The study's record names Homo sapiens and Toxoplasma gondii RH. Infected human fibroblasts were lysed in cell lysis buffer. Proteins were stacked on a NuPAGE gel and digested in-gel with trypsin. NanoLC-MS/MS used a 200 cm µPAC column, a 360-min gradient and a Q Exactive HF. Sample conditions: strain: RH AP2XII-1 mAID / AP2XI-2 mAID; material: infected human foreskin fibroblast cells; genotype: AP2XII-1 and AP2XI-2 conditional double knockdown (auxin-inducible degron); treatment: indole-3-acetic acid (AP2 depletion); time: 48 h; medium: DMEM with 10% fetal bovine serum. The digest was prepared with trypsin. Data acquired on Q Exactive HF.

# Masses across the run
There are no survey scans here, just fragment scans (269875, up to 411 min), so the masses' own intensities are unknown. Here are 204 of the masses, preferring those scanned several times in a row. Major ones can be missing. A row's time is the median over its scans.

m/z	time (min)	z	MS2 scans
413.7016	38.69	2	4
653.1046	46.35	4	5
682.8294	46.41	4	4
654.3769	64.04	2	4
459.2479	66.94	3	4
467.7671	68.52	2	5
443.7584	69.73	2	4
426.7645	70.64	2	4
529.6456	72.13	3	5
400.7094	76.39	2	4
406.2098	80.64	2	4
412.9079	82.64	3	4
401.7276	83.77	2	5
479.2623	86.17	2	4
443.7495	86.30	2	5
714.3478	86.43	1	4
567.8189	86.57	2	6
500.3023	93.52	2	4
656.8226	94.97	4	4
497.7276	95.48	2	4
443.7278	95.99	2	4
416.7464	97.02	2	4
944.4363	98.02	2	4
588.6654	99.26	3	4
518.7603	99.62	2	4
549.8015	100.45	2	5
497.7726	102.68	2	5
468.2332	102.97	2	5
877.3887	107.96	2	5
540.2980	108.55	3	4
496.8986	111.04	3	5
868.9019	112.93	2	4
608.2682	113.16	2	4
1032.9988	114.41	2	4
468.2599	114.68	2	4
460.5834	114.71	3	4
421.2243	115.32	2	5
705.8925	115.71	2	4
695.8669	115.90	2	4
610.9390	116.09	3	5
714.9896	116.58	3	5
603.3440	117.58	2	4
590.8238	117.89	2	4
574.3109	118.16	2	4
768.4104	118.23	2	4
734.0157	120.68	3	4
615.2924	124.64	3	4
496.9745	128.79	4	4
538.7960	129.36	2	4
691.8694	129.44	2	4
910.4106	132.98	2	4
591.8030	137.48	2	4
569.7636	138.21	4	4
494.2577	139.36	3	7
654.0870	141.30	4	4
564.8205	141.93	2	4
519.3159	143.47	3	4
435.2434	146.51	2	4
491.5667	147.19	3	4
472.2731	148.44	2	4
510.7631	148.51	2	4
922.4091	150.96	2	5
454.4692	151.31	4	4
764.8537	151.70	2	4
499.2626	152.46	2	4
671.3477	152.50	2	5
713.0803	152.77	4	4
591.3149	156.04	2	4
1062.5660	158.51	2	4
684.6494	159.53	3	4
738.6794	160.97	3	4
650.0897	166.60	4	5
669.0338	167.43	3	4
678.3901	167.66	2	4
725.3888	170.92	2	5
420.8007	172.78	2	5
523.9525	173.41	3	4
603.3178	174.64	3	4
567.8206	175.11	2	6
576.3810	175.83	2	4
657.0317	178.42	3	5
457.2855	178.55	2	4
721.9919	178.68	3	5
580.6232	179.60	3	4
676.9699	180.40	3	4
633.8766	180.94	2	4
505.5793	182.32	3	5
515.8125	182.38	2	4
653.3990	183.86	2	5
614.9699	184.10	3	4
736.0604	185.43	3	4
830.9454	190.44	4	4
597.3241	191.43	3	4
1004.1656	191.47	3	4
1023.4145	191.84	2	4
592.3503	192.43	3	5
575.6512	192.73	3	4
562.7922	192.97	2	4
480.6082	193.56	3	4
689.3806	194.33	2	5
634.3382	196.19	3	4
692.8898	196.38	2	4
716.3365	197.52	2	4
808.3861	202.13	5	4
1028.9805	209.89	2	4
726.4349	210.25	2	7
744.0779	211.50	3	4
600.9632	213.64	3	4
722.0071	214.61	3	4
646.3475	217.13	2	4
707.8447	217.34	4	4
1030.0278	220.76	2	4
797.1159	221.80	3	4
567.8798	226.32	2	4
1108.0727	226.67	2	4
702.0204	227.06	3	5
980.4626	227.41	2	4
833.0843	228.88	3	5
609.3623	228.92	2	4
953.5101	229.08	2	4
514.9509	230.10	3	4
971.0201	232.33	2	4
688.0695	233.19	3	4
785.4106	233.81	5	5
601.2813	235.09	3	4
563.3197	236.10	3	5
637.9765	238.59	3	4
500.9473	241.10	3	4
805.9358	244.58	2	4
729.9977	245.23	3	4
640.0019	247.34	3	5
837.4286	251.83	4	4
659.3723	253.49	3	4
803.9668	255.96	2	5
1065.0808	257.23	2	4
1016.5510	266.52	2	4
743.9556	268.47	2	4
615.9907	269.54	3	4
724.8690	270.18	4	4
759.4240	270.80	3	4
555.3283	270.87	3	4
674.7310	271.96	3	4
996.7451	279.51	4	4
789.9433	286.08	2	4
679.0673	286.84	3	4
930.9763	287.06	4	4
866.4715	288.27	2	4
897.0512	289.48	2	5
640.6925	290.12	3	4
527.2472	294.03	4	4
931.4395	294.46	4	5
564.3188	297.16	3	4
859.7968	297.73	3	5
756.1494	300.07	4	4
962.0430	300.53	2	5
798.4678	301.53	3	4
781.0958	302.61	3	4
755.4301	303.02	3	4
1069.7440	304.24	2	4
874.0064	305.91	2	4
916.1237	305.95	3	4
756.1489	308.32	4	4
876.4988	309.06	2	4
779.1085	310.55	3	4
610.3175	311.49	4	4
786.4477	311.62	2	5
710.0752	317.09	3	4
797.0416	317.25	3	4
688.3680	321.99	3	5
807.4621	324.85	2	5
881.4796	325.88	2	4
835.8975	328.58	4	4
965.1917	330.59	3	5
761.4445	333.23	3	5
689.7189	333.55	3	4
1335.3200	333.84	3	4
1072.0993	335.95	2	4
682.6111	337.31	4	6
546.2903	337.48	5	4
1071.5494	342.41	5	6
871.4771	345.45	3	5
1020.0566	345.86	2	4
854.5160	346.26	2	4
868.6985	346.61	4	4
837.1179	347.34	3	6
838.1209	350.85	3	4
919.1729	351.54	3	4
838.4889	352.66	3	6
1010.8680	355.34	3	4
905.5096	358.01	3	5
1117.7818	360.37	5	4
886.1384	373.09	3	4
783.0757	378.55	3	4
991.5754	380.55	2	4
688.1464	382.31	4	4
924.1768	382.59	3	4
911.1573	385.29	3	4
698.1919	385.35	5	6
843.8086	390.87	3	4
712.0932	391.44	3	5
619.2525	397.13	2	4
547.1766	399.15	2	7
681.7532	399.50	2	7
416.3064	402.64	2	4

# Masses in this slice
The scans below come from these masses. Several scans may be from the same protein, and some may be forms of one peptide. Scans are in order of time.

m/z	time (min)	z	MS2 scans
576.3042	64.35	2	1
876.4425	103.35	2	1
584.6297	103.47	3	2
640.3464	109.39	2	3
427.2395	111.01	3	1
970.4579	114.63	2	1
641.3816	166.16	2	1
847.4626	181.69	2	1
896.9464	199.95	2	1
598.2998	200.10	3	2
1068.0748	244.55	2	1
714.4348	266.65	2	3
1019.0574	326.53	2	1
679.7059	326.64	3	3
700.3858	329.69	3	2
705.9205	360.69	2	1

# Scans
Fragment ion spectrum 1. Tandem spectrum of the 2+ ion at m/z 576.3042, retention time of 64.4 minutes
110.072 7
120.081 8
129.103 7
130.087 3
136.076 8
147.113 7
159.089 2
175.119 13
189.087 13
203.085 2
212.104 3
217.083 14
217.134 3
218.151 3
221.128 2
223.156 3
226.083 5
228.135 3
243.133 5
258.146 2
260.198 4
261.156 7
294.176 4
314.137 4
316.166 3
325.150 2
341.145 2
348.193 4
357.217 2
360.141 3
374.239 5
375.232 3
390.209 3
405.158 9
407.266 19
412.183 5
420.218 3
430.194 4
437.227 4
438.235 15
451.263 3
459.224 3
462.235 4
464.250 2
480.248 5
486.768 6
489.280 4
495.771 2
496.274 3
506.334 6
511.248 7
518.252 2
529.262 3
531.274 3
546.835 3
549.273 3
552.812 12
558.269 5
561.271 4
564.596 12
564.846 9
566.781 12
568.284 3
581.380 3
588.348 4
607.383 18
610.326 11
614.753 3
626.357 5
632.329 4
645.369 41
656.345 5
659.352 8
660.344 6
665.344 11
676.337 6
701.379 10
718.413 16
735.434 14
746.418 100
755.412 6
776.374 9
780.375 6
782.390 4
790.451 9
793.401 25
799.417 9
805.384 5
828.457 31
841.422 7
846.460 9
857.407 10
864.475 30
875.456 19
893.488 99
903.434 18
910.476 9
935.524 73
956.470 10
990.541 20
Possible sequences:
  SEAEQTVFLK [confident, 99%]
Source protein: Putative Pb-reticulocyte-binding protein (BN1205_060210, A0A125YNU0, Toxoplasma gondii)
Fragment annotation: y1 at 147.113 | y2 at 260.198 | y3 at 407.266 | y4 at 506.334 | y5 at 607.383 | y8 at 935.524 | b2 at 217.083 | y1-H2O at 129.103 | y1-NH3 at 130.087 | y6-NH3 at 718.413 | a2 at 189.087 | internal-TVF at 348.193 | internal-AEQT at 430.194 | Imm-F at 120.081
Looks chimeric with: C[Carbamidomethyl]PFTGNVSIR/2 at m/z 575.79, with y1 at 175.119 | b3 at 405.158 | y5 at 588.348 | y6 at 645.369 | y7 at 746.418 | y8 at 893.488 | y9 at 990.541

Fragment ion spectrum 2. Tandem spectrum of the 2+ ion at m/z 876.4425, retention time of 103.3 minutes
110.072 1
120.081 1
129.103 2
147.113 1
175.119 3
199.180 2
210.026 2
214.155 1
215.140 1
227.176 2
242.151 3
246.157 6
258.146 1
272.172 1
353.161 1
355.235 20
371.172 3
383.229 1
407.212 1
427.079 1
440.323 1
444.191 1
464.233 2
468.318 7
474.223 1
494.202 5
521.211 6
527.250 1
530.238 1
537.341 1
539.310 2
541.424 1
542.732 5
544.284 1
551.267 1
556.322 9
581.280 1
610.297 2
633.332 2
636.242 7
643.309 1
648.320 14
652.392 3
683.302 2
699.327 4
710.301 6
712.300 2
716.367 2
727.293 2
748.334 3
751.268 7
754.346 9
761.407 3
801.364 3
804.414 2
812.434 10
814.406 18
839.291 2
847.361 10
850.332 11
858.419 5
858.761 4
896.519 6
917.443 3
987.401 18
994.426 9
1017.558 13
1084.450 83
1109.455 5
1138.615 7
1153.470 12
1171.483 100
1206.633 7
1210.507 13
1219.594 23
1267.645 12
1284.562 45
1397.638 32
Possible sequences:
  LIQLISPHVDDC[Carbamidomethyl]DAR [confident, 99%]
Source protein: Putative Pb-reticulocyte-binding protein (BN1205_060210, A0A125YNU0, Toxoplasma gondii)
Fragment annotation: y1 at 175.119 | y2 at 246.157 | y4 at 521.211 | y5 at 636.242 | y6 at 751.268 | y7 at 850.332 | y8 at 987.401 | y8++ at 494.202 | y9 at 1084.450 | y9++ at 542.732 | y10 at 1171.483 | y11 at 1284.562 | y12 at 1397.638 | y12++ at 699.327 | b2 at 227.176 | b3 at 355.235 | b4 at 468.318 | y10-H2O at 1153.470 | y13-H2O++ at 754.346 | a2 at 199.180 | a4 at 440.323 | internal-IQ-CO at 214.155 | internal-IQ at 242.151 | Imm-H at 110.072

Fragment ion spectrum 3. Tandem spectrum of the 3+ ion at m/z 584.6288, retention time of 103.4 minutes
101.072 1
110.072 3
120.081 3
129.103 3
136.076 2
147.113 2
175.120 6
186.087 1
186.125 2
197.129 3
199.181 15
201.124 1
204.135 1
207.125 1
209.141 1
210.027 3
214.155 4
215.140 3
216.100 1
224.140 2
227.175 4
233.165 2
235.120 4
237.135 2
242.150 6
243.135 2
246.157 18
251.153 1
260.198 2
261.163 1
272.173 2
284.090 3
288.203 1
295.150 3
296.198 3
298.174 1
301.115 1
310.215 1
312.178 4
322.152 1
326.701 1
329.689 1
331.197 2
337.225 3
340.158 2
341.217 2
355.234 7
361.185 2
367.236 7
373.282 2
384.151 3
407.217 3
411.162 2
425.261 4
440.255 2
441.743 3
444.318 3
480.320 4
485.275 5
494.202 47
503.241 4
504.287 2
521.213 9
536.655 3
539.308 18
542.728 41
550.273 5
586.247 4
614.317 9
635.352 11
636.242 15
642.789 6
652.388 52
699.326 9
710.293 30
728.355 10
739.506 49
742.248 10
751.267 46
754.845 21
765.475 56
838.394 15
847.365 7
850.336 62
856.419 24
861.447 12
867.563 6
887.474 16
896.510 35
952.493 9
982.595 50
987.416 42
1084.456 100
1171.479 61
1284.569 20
Same neutral mass as scan 2, in a different charge state and at about the same time. Recurring here: that scan's y6, y7, y8++, y9, y9++, y10, y11 and y12++.
Possible sequences:
  LIQLISPHVDDC[Carbamidomethyl]DAR [confident, 99%]
Source protein: Putative Pb-reticulocyte-binding protein (BN1205_060210, A0A125YNU0, Toxoplasma gondii)
Fragment annotation: y1 at 175.120 | y2 at 246.157 | y3 at 361.185 | y4 at 521.213 | y5 at 636.242 | y6 at 751.267 | y7 at 850.336 | y8++ at 494.202 | y9 at 1084.456 | y9++ at 542.728 | y10 at 1171.479 | y10++ at 586.247 | y11 at 1284.569 | y11++ at 642.789 | y12++ at 699.326 | b2 at 227.175 | b3 at 355.234 | y13-NH3++ at 754.845 | b3-H2O at 337.225 | a2 at 199.181 | internal-IS at 201.124 | internal-PH-CO at 207.125 | internal-HV-CO at 209.141 | internal-IQ-CO at 214.155 | internal-PH at 235.120 | internal-HV at 237.135 | internal-IQ at 242.150 | internal-ISP at 298.174 | internal-SPH at 322.152 | Imm-Q at 101.072 | Imm-H at 110.072
Looks chimeric with: GQDGAPVVAILK/2 at m/z 584.34, with y1 at 147.113 | b2 at 186.087 | y2 at 260.198 | b3 at 301.115 | y3 at 373.282 | y4 at 444.318 | y7 at 739.506 | y9 at 867.563 | y10 at 982.595

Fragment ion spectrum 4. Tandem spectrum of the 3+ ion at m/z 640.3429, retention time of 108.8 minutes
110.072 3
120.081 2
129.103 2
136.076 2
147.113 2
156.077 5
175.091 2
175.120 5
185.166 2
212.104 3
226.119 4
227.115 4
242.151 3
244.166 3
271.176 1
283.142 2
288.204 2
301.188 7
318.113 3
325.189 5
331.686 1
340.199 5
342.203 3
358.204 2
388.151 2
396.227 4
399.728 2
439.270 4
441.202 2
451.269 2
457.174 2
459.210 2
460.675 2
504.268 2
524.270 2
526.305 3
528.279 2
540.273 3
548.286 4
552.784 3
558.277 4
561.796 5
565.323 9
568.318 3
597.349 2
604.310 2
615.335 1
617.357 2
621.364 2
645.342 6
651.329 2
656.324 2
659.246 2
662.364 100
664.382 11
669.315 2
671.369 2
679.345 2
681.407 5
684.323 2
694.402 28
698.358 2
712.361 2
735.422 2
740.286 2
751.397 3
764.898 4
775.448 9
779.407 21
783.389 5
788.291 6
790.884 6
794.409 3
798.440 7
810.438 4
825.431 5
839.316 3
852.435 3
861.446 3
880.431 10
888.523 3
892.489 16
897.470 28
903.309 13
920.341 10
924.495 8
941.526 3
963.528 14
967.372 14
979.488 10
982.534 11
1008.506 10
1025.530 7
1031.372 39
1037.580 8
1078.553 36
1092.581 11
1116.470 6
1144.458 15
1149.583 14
Possible sequences:
  TQHRVEEVIHALDLEK at M+2 [possible, 55%]
Source protein: Putative Pb-reticulocyte-binding protein (BN1205_060210, A0A125YNU0, Toxoplasma gondii), if the peptide is right
Fragment annotation: y1 at 147.113 | y4 at 504.268 | y5 at 617.357 | y7 at 825.431 | y9 at 1037.580 | b6 at 751.397 | b7 at 880.431 | b8 at 979.488 | b9 at 1092.581 | b10++ at 615.335 | b13++ at 764.898 | y1-H2O at 129.103 | y6-NH3 at 671.369 | b2-H2O at 212.104 | a7 at 852.435 | Imm-H at 110.072

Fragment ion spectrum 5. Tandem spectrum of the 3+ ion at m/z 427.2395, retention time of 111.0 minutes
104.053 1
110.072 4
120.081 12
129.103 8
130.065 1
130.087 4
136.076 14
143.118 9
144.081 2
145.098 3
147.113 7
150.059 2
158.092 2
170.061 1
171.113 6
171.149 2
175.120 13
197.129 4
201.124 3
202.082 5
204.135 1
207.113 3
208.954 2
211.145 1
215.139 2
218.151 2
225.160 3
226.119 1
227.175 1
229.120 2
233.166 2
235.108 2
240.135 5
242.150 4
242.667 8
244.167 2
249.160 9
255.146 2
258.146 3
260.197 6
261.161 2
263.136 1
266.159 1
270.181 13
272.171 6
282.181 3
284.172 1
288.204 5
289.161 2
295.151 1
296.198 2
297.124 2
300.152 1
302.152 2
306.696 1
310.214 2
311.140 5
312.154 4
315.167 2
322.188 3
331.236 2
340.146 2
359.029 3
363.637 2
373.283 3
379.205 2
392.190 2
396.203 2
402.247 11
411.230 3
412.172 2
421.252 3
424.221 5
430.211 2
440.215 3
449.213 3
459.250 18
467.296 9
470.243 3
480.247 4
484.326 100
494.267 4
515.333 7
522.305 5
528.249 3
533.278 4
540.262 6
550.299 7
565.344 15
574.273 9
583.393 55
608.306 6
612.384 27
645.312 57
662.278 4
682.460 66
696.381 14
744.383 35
Possible sequences:
  GAPDVVEPLLNR [probable, 90%]
Source protein: Putative Pb-reticulocyte-binding protein (BN1205_060210, A0A125YNU0, Toxoplasma gondii)
Fragment annotation: y1 at 175.120 | y2 at 289.161 | y3 at 402.247 | y4 at 515.333 | y5 at 612.384 | y5++ at 306.696 | b3 at 226.119 | b5 at 440.215 | y1-NH3 at 158.092
Looks chimeric with: GLVVPVIR/2 at m/z 426.79, with b2 at 171.113 | b3 at 270.181 | y2 at 288.204 | y4 at 484.326 | y5 at 583.393 | y6 at 682.460

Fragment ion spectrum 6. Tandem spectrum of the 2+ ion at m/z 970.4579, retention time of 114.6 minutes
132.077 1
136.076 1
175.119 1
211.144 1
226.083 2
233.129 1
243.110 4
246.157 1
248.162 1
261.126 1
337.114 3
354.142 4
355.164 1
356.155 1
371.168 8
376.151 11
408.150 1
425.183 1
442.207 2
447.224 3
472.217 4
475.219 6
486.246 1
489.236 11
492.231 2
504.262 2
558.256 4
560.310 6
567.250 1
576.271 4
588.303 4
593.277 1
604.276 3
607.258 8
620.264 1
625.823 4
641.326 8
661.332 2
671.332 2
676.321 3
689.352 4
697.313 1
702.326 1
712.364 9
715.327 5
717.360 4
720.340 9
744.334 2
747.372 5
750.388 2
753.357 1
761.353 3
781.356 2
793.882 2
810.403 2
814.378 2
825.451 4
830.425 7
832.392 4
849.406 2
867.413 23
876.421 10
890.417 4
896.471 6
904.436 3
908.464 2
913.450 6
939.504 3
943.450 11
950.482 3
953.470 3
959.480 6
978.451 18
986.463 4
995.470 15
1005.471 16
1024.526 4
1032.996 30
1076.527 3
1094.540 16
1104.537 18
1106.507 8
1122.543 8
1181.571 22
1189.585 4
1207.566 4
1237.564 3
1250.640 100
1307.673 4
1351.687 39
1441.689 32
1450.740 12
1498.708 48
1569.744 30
Possible sequences:
  NQQAGPYSVQFLDDETK [confident, 99%]
Source protein: Putative Pb-reticulocyte-binding protein (BN1205_060210, A0A125YNU0, Toxoplasma gondii)
Fragment annotation: y2 at 248.162 | y4 at 492.231 | y5 at 607.258 | y6 at 720.340 | y7 at 867.413 | y8 at 995.470 | y9 at 1094.540 | y10 at 1181.571 | y12 at 1441.689 | y13 at 1498.708 | y14 at 1569.744 | y15++ at 849.406 | b2 at 243.110 | b3 at 371.168 | b4 at 442.207 | y6-H2O at 702.326 | y8-NH3 at 978.451 | y8-H2O++ at 489.236 | y9-H2O at 1076.527 | y16-H2O++ at 904.436 | b2-NH3 at 226.083 | b3-NH3 at 354.142 | b4-NH3 at 425.183 | internal-PYSV at 447.224 | Imm-Y at 136.076

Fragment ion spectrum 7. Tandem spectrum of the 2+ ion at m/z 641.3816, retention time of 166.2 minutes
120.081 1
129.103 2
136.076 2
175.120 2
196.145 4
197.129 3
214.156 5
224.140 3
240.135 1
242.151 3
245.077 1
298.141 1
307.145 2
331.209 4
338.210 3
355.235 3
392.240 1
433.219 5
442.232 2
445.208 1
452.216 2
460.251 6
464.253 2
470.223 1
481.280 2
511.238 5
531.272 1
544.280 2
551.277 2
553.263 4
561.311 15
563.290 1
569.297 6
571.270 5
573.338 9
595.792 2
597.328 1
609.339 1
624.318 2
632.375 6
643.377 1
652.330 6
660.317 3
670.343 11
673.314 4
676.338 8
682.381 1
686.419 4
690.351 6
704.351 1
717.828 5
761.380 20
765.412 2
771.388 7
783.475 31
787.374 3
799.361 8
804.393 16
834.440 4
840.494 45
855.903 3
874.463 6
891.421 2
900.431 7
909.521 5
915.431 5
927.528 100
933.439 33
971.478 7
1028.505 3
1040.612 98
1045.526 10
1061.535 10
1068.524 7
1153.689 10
Possible sequences:
  QLLSGPLLEVGR [confident, 99%]
Source protein: Putative Pb-reticulocyte-binding protein (BN1205_060210, A0A125YNU0, Toxoplasma gondii)
Fragment annotation: y1 at 175.120 | y3 at 331.209 | y4 at 460.251 | y5 at 573.338 | y6 at 686.419 | y7 at 783.475 | y7++ at 392.240 | y8 at 840.494 | y9 at 927.528 | y10 at 1040.612 | y11 at 1153.689 | b2 at 242.151 | b3 at 355.235 | y9-H2O at 909.521 | b2-H2O at 224.140 | b3-NH3 at 338.210 | b5-H2O at 481.280 | a2 at 214.156 | p-H2O++ at 632.375
Looks chimeric with: VIPAEFIGFC[Carbamidomethyl]K/2 at m/z 640.84, with y2 at 307.145 | y4 at 511.238 | y5 at 624.318 | y6 at 771.388 | y7 at 900.431 | y9 at 1068.524

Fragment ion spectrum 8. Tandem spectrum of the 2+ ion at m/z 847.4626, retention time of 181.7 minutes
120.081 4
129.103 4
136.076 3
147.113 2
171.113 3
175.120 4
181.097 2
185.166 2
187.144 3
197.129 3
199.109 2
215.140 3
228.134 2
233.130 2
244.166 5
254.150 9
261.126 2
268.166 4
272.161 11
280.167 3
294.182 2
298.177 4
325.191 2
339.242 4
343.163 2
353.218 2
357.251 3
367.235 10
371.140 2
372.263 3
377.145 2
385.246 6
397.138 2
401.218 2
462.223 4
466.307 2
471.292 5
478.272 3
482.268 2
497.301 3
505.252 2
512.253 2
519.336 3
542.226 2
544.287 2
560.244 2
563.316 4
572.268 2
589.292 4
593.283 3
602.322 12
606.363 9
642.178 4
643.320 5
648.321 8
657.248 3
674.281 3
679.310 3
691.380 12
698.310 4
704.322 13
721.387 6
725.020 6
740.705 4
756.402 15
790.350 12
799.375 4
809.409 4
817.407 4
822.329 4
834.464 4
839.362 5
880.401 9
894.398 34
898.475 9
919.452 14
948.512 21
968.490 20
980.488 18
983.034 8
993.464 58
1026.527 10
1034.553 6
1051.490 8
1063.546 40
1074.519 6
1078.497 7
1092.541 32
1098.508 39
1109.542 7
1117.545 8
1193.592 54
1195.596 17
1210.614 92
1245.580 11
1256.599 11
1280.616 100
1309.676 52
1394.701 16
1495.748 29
Possible sequences:
  VATLVFDNLDSFKPK [confident, 99%]
Source protein: Putative Pb-reticulocyte-binding protein (BN1205_060210, A0A125YNU0, Toxoplasma gondii)
Fragment annotation: y1 at 147.113 | y2 at 244.166 | y3 at 372.263 | y5 at 606.363 | y6 at 721.387 | y8 at 948.512 | y9 at 1063.546 | y10 at 1210.614 | y11 at 1309.676 | b2 at 171.113 | b3 at 272.161 | b4 at 385.246 | y1-H2O at 129.103 | y10-NH3 at 1193.592 | b3-H2O at 254.150 | b4-H2O at 367.235 | b5-H2O at 466.307 | a4 at 357.251 | internal-DNL at 343.163 | internal-FDN at 377.145 | Imm-F at 120.081

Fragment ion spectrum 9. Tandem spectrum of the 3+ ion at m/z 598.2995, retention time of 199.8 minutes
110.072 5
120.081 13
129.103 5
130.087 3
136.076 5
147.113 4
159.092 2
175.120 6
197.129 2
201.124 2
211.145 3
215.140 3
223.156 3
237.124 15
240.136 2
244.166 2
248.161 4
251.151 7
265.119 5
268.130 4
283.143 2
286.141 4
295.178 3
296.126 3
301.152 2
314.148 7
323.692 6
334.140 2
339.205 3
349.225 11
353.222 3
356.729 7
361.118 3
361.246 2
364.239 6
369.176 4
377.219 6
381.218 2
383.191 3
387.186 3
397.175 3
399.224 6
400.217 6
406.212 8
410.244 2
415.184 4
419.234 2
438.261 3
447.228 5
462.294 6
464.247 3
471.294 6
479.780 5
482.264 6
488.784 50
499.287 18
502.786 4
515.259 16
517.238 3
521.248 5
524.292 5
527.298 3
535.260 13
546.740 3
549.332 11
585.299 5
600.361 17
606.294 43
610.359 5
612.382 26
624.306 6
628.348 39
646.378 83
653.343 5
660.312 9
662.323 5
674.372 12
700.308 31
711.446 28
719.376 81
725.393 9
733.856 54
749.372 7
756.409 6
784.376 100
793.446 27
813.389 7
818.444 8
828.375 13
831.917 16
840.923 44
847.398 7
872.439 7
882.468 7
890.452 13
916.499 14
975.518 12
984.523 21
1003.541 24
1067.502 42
Possible sequences:
  GAPTDTVADFVLAEC[Carbamidomethyl]VK [confident, 99%]
Source protein: Putative Pb-reticulocyte-binding protein (BN1205_060210, A0A125YNU0, Toxoplasma gondii)
Fragment annotation: y1 at 147.113 | y3 at 406.212 | y4 at 535.260 | y4++ at 268.130 | y5 at 606.294 | y6 at 719.376 | y7 at 818.444 | y13++ at 733.856 | b9 at 828.375 | y1-H2O at 129.103 | y1-NH3 at 130.087 | y4-H2O at 517.238 | b7-H2O at 624.306 | internal-VAD at 286.141 | internal-ADF at 334.140 | internal-AEC[Carbamidomethyl] at 361.118 | internal-DTVA at 387.186 | internal-PTDT at 415.184 | Imm-F at 120.081
Looks chimeric with: KGDVVIVLTGWRPGSGFTNTMR/4 at m/z 598.57, with y1 at 175.120 | b3 at 301.152 | b4 at 400.217 | b5 at 499.287 | y4 at 521.248 | b7 at 711.446 | y10 at 1067.502

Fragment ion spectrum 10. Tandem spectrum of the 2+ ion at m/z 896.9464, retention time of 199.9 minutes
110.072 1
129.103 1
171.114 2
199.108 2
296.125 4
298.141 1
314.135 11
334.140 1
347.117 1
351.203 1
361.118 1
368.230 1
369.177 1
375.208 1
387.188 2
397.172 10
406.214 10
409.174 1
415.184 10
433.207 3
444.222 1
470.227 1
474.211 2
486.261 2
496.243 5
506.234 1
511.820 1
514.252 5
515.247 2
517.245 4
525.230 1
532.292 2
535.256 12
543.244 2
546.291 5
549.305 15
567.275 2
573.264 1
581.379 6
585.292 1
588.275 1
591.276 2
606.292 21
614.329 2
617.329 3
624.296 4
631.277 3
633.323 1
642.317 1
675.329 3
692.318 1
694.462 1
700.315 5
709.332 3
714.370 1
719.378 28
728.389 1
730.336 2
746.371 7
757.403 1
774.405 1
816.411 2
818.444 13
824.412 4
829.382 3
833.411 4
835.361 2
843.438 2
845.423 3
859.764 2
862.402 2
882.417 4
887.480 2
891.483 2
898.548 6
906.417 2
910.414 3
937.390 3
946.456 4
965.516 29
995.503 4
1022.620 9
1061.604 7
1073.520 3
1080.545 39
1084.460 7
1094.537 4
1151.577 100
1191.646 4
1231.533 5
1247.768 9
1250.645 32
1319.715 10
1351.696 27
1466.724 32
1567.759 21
Same neutral mass as scan 9, at another charge and at about the same time. Shared peaks include scan 9's y3, y4, y5, y6 and y7.
Possible sequences:
  GAPTDTVADFVLAEC[Carbamidomethyl]VK [confident, 99%]
Source protein: Putative Pb-reticulocyte-binding protein (BN1205_060210, A0A125YNU0, Toxoplasma gondii)
Fragment annotation: y3 at 406.214 | y4 at 535.256 | y5 at 606.292 | y6 at 719.378 | y7 at 818.444 | y8 at 965.516 | y9 at 1080.545 | y10 at 1151.577 | y11 at 1250.645 | y12 at 1351.696 | y13 at 1466.724 | y14 at 1567.759 | b6 at 543.244 | b7 at 642.317 | y1-H2O at 129.103 | y4-H2O at 517.245 | y5-H2O at 588.275 | y15-NH3++ at 824.412 | b6-H2O at 525.230 | b7-H2O at 624.296 | a6 at 515.247 | internal-VA at 171.114 | internal-PT at 199.108 | internal-PTD-H2O at 296.125 | internal-PTD at 314.135 | internal-ADF at 334.140 | internal-AEC[Carbamidomethyl] at 361.118 | internal-DTVA at 387.188 | internal-PTDT at 415.184 | internal-VADF at 433.207 | internal-PTDTV at 514.252 | internal-PTDTVA at 585.292
Looks chimeric with: IVTTGYHALHLIHFFTC[Carbamidomethyl]GEDEVK/3 at m/z 896.45, with b8 at 843.438 | y8 at 937.390 | y9 at 1084.460 | y10 at 1231.533

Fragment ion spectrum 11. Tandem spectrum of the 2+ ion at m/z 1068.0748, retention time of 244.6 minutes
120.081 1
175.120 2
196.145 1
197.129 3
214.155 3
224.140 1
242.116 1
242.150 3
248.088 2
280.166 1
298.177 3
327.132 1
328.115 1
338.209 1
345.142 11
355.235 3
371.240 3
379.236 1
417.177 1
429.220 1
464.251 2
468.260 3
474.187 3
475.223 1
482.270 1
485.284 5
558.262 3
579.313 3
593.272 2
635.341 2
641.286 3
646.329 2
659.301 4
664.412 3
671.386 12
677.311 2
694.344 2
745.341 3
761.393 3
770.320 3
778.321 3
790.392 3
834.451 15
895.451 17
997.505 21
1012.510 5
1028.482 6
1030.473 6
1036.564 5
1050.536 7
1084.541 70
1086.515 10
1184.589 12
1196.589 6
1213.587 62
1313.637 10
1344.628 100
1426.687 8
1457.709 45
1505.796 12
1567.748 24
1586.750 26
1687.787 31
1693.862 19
Compared with scan 7, this peptide measures about 853.39 Da heavier. The peaks in common include scan 7's b2 and b3. Moved by the same mass: that scan's y3 to 1184.589 (y11 here), y4 to 1313.637 (y12 here), y8 to 1693.862 (y16 here).
Possible sequences:
  QLLSGPLLEVGRLEGVEPDN [probable, 90%]
Source protein: Putative Pb-reticulocyte-binding protein (BN1205_060210, A0A125YNU0, Toxoplasma gondii)
Fragment annotation: y2 at 248.088 | y3 at 345.142 | y4 at 474.187 | y11 at 1184.589 | y12 at 1313.637 | y16 at 1693.862 | b2 at 242.150 | b3 at 355.235 | y3-H2O at 327.132 | y3-NH3 at 328.115 | y14-H2O++ at 761.393 | b2-H2O at 224.140 | b3-NH3 at 338.209 | b6-NH3 at 579.313 | a2 at 214.155
Looks chimeric with: LTTMTELMESYYSVNPVR/2 at m/z 1067.51, with y1 at 175.120 | y3 at 371.240 | y4 at 485.284 | y6 at 671.386 | y7 at 834.451 | y8 at 997.505 | y9 at 1084.541 | y10 at 1213.587 | y11 at 1344.628 | y12 at 1457.709 | y13 at 1586.750

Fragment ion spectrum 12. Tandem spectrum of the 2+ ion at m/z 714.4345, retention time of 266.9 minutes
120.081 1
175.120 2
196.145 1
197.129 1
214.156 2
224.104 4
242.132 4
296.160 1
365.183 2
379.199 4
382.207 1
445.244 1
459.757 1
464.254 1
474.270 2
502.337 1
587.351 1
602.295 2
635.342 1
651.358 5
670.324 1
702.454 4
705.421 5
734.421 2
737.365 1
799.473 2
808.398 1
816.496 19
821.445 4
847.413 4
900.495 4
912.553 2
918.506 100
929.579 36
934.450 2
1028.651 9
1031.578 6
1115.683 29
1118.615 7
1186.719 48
Possible sequences:
  QLASVLNSLTLLR [confident, 99%]
Source protein: Putative Pb-reticulocyte-binding protein (BN1205_060210, A0A125YNU0, Toxoplasma gondii)
Fragment annotation: y1 at 175.120 | y4 at 502.337 | y6 at 702.454 | y7 at 816.496 | y8 at 929.579 | y9 at 1028.651 | y10 at 1115.683 | y11 at 1186.719 | y7-NH3 at 799.473 | y8-NH3 at 912.553 | b3-NH3 at 296.160 | b4-H2O at 382.207 | a2 at 214.156

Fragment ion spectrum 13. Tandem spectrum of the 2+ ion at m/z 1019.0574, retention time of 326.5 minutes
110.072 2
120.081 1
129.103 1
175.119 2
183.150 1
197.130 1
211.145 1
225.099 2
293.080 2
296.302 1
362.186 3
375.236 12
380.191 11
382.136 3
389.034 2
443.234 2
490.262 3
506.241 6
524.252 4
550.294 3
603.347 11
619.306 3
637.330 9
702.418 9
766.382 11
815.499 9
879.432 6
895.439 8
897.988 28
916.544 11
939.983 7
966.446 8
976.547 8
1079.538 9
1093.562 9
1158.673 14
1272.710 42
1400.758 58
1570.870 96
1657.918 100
Possible sequences:
  LEHSGLQNELTLVLDSLR [confident, 99%]
Source protein: Putative Pb-reticulocyte-binding protein (BN1205_060210, A0A125YNU0, Toxoplasma gondii)
Fragment annotation: y1 at 175.119 | y3 at 375.236 | y4 at 490.262 | y5 at 603.347 | y6 at 702.418 | y7 at 815.499 | y8 at 916.544 | y10 at 1158.673 | y11 at 1272.710 | y12 at 1400.758 | y14 at 1570.870 | y15 at 1657.918 | y16++ at 897.988 | b3 at 380.191 | b5 at 524.252 | b6 at 637.330 | b8 at 879.432 | b3-H2O at 362.186 | b5-H2O at 506.241 | internal-HS at 225.099 | Imm-H at 110.072

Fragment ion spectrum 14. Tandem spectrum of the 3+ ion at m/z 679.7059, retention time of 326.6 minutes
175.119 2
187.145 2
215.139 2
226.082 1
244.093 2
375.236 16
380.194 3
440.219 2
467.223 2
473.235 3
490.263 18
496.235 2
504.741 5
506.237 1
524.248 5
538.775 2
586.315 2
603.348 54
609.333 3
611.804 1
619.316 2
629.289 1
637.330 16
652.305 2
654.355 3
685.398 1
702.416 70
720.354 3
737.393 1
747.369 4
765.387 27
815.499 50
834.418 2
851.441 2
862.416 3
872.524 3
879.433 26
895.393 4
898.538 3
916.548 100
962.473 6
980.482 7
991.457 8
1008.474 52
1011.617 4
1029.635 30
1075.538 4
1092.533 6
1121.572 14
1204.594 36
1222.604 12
Same neutral mass as scan 13, at another charge and at about the same time. The peaks in common include that scan's b8, y1, y3, y4, y5, y6, y7 and y8.
Possible sequences:
  LEHSGLQNELTLVLDSLR [confident, 99%]
Source protein: Putative Pb-reticulocyte-binding protein (BN1205_060210, A0A125YNU0, Toxoplasma gondii)
Fragment annotation: y1 at 175.119 | y3 at 375.236 | y4 at 490.263 | y5 at 603.348 | y6 at 702.416 | y7 at 815.499 | y8 at 916.548 | y9 at 1029.635 | b3 at 380.194 | b4 at 467.223 | b5 at 524.248 | b6 at 637.330 | b7 at 765.387 | b8 at 879.433 | b8++ at 440.219 | b9 at 1008.474 | b9++ at 504.741 | b10 at 1121.572 | b11 at 1222.604 | b11++ at 611.804 | y4-NH3 at 473.235 | y5-NH3 at 586.315 | y6-NH3 at 685.398 | y8-H2O at 898.538 | y9-H2O at 1011.617 | b5-H2O at 506.237 | b6-H2O at 619.316 | b8-NH3 at 862.416 | b9-NH3 at 991.457 | b11-H2O at 1204.594 | a2 at 215.139 | a6 at 609.333 | a7 at 737.393 | a8 at 851.441 | a9 at 980.482 | internal-NE-H2O at 226.082 | internal-NE at 244.093

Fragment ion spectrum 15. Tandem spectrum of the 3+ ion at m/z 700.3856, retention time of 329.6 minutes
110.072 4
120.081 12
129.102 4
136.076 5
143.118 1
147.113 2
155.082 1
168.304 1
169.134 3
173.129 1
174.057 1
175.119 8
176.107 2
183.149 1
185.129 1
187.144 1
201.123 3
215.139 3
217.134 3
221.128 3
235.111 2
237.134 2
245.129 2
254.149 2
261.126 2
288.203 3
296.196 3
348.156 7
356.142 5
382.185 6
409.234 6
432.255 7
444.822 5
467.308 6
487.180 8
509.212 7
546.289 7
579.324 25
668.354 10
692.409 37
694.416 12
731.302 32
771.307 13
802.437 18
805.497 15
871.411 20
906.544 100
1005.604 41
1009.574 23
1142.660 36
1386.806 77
Possible sequences:
  LLPEMEPFHVTLLFGSLR [confident, 99%]
Source protein: Putative Pb-reticulocyte-binding protein (BN1205_060210, A0A125YNU0, Toxoplasma gondii)
Fragment annotation: y1 at 175.119 | y2 at 288.203 | y4 at 432.255 | y5 at 579.324 | y6 at 692.409 | y7 at 805.497 | y8 at 906.544 | y9 at 1005.604 | y10 at 1142.660 | y12 at 1386.806 | internal-VT-CO at 173.129 | internal-TL-CO at 187.144 | internal-VT at 201.123 | internal-TL at 215.139 | internal-PF-CO at 217.134 | internal-HV at 237.134 | internal-PF at 245.129 | internal-PFH at 382.185 | internal-PEMEPF at 731.302 | Imm-H at 110.072 | Imm-F at 120.081

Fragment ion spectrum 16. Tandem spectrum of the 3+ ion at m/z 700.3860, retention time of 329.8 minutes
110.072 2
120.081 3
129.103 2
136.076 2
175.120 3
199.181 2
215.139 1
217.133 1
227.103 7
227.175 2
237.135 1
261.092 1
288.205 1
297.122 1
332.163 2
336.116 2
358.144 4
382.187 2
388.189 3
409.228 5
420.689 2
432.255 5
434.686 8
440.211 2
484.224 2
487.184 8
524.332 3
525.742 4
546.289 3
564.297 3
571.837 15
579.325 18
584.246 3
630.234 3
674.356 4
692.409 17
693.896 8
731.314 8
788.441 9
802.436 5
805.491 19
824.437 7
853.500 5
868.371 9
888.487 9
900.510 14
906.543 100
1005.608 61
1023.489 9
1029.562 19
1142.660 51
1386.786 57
The same precursor as scan 15 and at about the same time. Shared peaks include scan 15's y4, y5, y6, y7, y8, y9, y10 and y12.
Possible sequences:
  LLPEMEPFHVTLLFGSLR [confident, 99%]
Source protein: Putative Pb-reticulocyte-binding protein (BN1205_060210, A0A125YNU0, Toxoplasma gondii)
Fragment annotation: y1 at 175.120 | y2 at 288.205 | y4 at 432.255 | y5 at 579.325 | y6 at 692.409 | y7 at 805.491 | y8 at 906.543 | y9 at 1005.608 | y10 at 1142.660 | y10++ at 571.837 | y12 at 1386.786 | y12++ at 693.896 | b2 at 227.175 | a2 at 199.181 | internal-TL at 215.139 | internal-PE at 227.103 | internal-HV at 237.135 | internal-EM at 261.092 | internal-PEM at 358.144 | internal-PFH at 382.187 | internal-PEME at 487.184 | Imm-H at 110.072 | Imm-F at 120.081

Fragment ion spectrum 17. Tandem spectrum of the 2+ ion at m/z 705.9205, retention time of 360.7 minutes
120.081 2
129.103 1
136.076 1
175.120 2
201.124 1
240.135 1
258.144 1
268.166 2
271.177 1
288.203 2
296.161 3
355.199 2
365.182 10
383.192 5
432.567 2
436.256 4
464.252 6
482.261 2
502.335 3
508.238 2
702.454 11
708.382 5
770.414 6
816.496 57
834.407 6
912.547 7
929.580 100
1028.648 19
Relative to scan 12, this peptide measures about 17.03 Da lighter. Recurring here: that scan's y1, y4, y6, y7, y8 and y9.
Possible sequences:
  [Gln->pyro-Glu]-QLASVLNSLTLLR [confident, 99%]
Source protein: Putative Pb-reticulocyte-binding protein (BN1205_060210, A0A125YNU0, Toxoplasma gondii)
Fragment annotation: y1 at 175.120 | y2 at 288.203 | y4 at 502.335 | y6 at 702.454 | y7 at 816.496 | y8 at 929.580 | y9 at 1028.648 | b3 at 296.161 | b4 at 383.192 | b5 at 482.261 | y2-NH3 at 271.177 | y8-NH3 at 912.547 | b4-H2O at 365.182 | b5-H2O at 464.252 | a3 at 268.166 | a4 at 355.199 | internal-SL at 201.124 | internal-ASV-H2O at 240.135 | internal-ASV at 258.144

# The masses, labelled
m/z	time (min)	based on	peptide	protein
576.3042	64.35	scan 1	SEAEQTVFLK	Putative Pb-reticulocyte-binding protein (A0A125YNU0)
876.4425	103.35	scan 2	LIQLISPHVDDC[Carbamidomethyl]DAR	Putative Pb-reticulocyte-binding protein (A0A125YNU0)
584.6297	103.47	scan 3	LIQLISPHVDDC[Carbamidomethyl]DAR	Putative Pb-reticulocyte-binding protein (A0A125YNU0)
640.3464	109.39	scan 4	TQHRVEEVIHALDLEK at M+2 (uncertain)	Putative Pb-reticulocyte-binding protein (A0A125YNU0), if the peptide is right
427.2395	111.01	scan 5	GAPDVVEPLLNR	Putative Pb-reticulocyte-binding protein (A0A125YNU0)
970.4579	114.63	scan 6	NQQAGPYSVQFLDDETK	Putative Pb-reticulocyte-binding protein (A0A125YNU0)
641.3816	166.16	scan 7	QLLSGPLLEVGR	Putative Pb-reticulocyte-binding protein (A0A125YNU0)
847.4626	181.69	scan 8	VATLVFDNLDSFKPK	Putative Pb-reticulocyte-binding protein (A0A125YNU0)
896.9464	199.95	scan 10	GAPTDTVADFVLAEC[Carbamidomethyl]VK	Putative Pb-reticulocyte-binding protein (A0A125YNU0)
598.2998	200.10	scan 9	GAPTDTVADFVLAEC[Carbamidomethyl]VK	Putative Pb-reticulocyte-binding protein (A0A125YNU0)
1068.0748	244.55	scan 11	QLLSGPLLEVGRLEGVEPDN	Putative Pb-reticulocyte-binding protein (A0A125YNU0)
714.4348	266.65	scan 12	QLASVLNSLTLLR	Putative Pb-reticulocyte-binding protein (A0A125YNU0)
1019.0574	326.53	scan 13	LEHSGLQNELTLVLDSLR	Putative Pb-reticulocyte-binding protein (A0A125YNU0)
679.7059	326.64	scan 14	LEHSGLQNELTLVLDSLR	Putative Pb-reticulocyte-binding protein (A0A125YNU0)
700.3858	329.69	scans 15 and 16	LLPEMEPFHVTLLFGSLR	Putative Pb-reticulocyte-binding protein (A0A125YNU0)
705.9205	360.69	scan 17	[Gln->pyro-Glu]-QLASVLNSLTLLR	Putative Pb-reticulocyte-binding protein (A0A125YNU0)

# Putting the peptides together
- Scans 1, 2, 3, 5, 6, 7, 8, 9, 10, 11, 12, 13, 14, 15, 16 and 17: 11 peptides of Putative Pb-reticulocyte-binding protein (BN1205_060210, A0A125YNU0, Toxoplasma gondii). These scans cover residues 208-222, 236-247, 276-310, 360-387, 532-549, 559-575 and 616-645 of its 645 residues. Scan 4 may belong here too.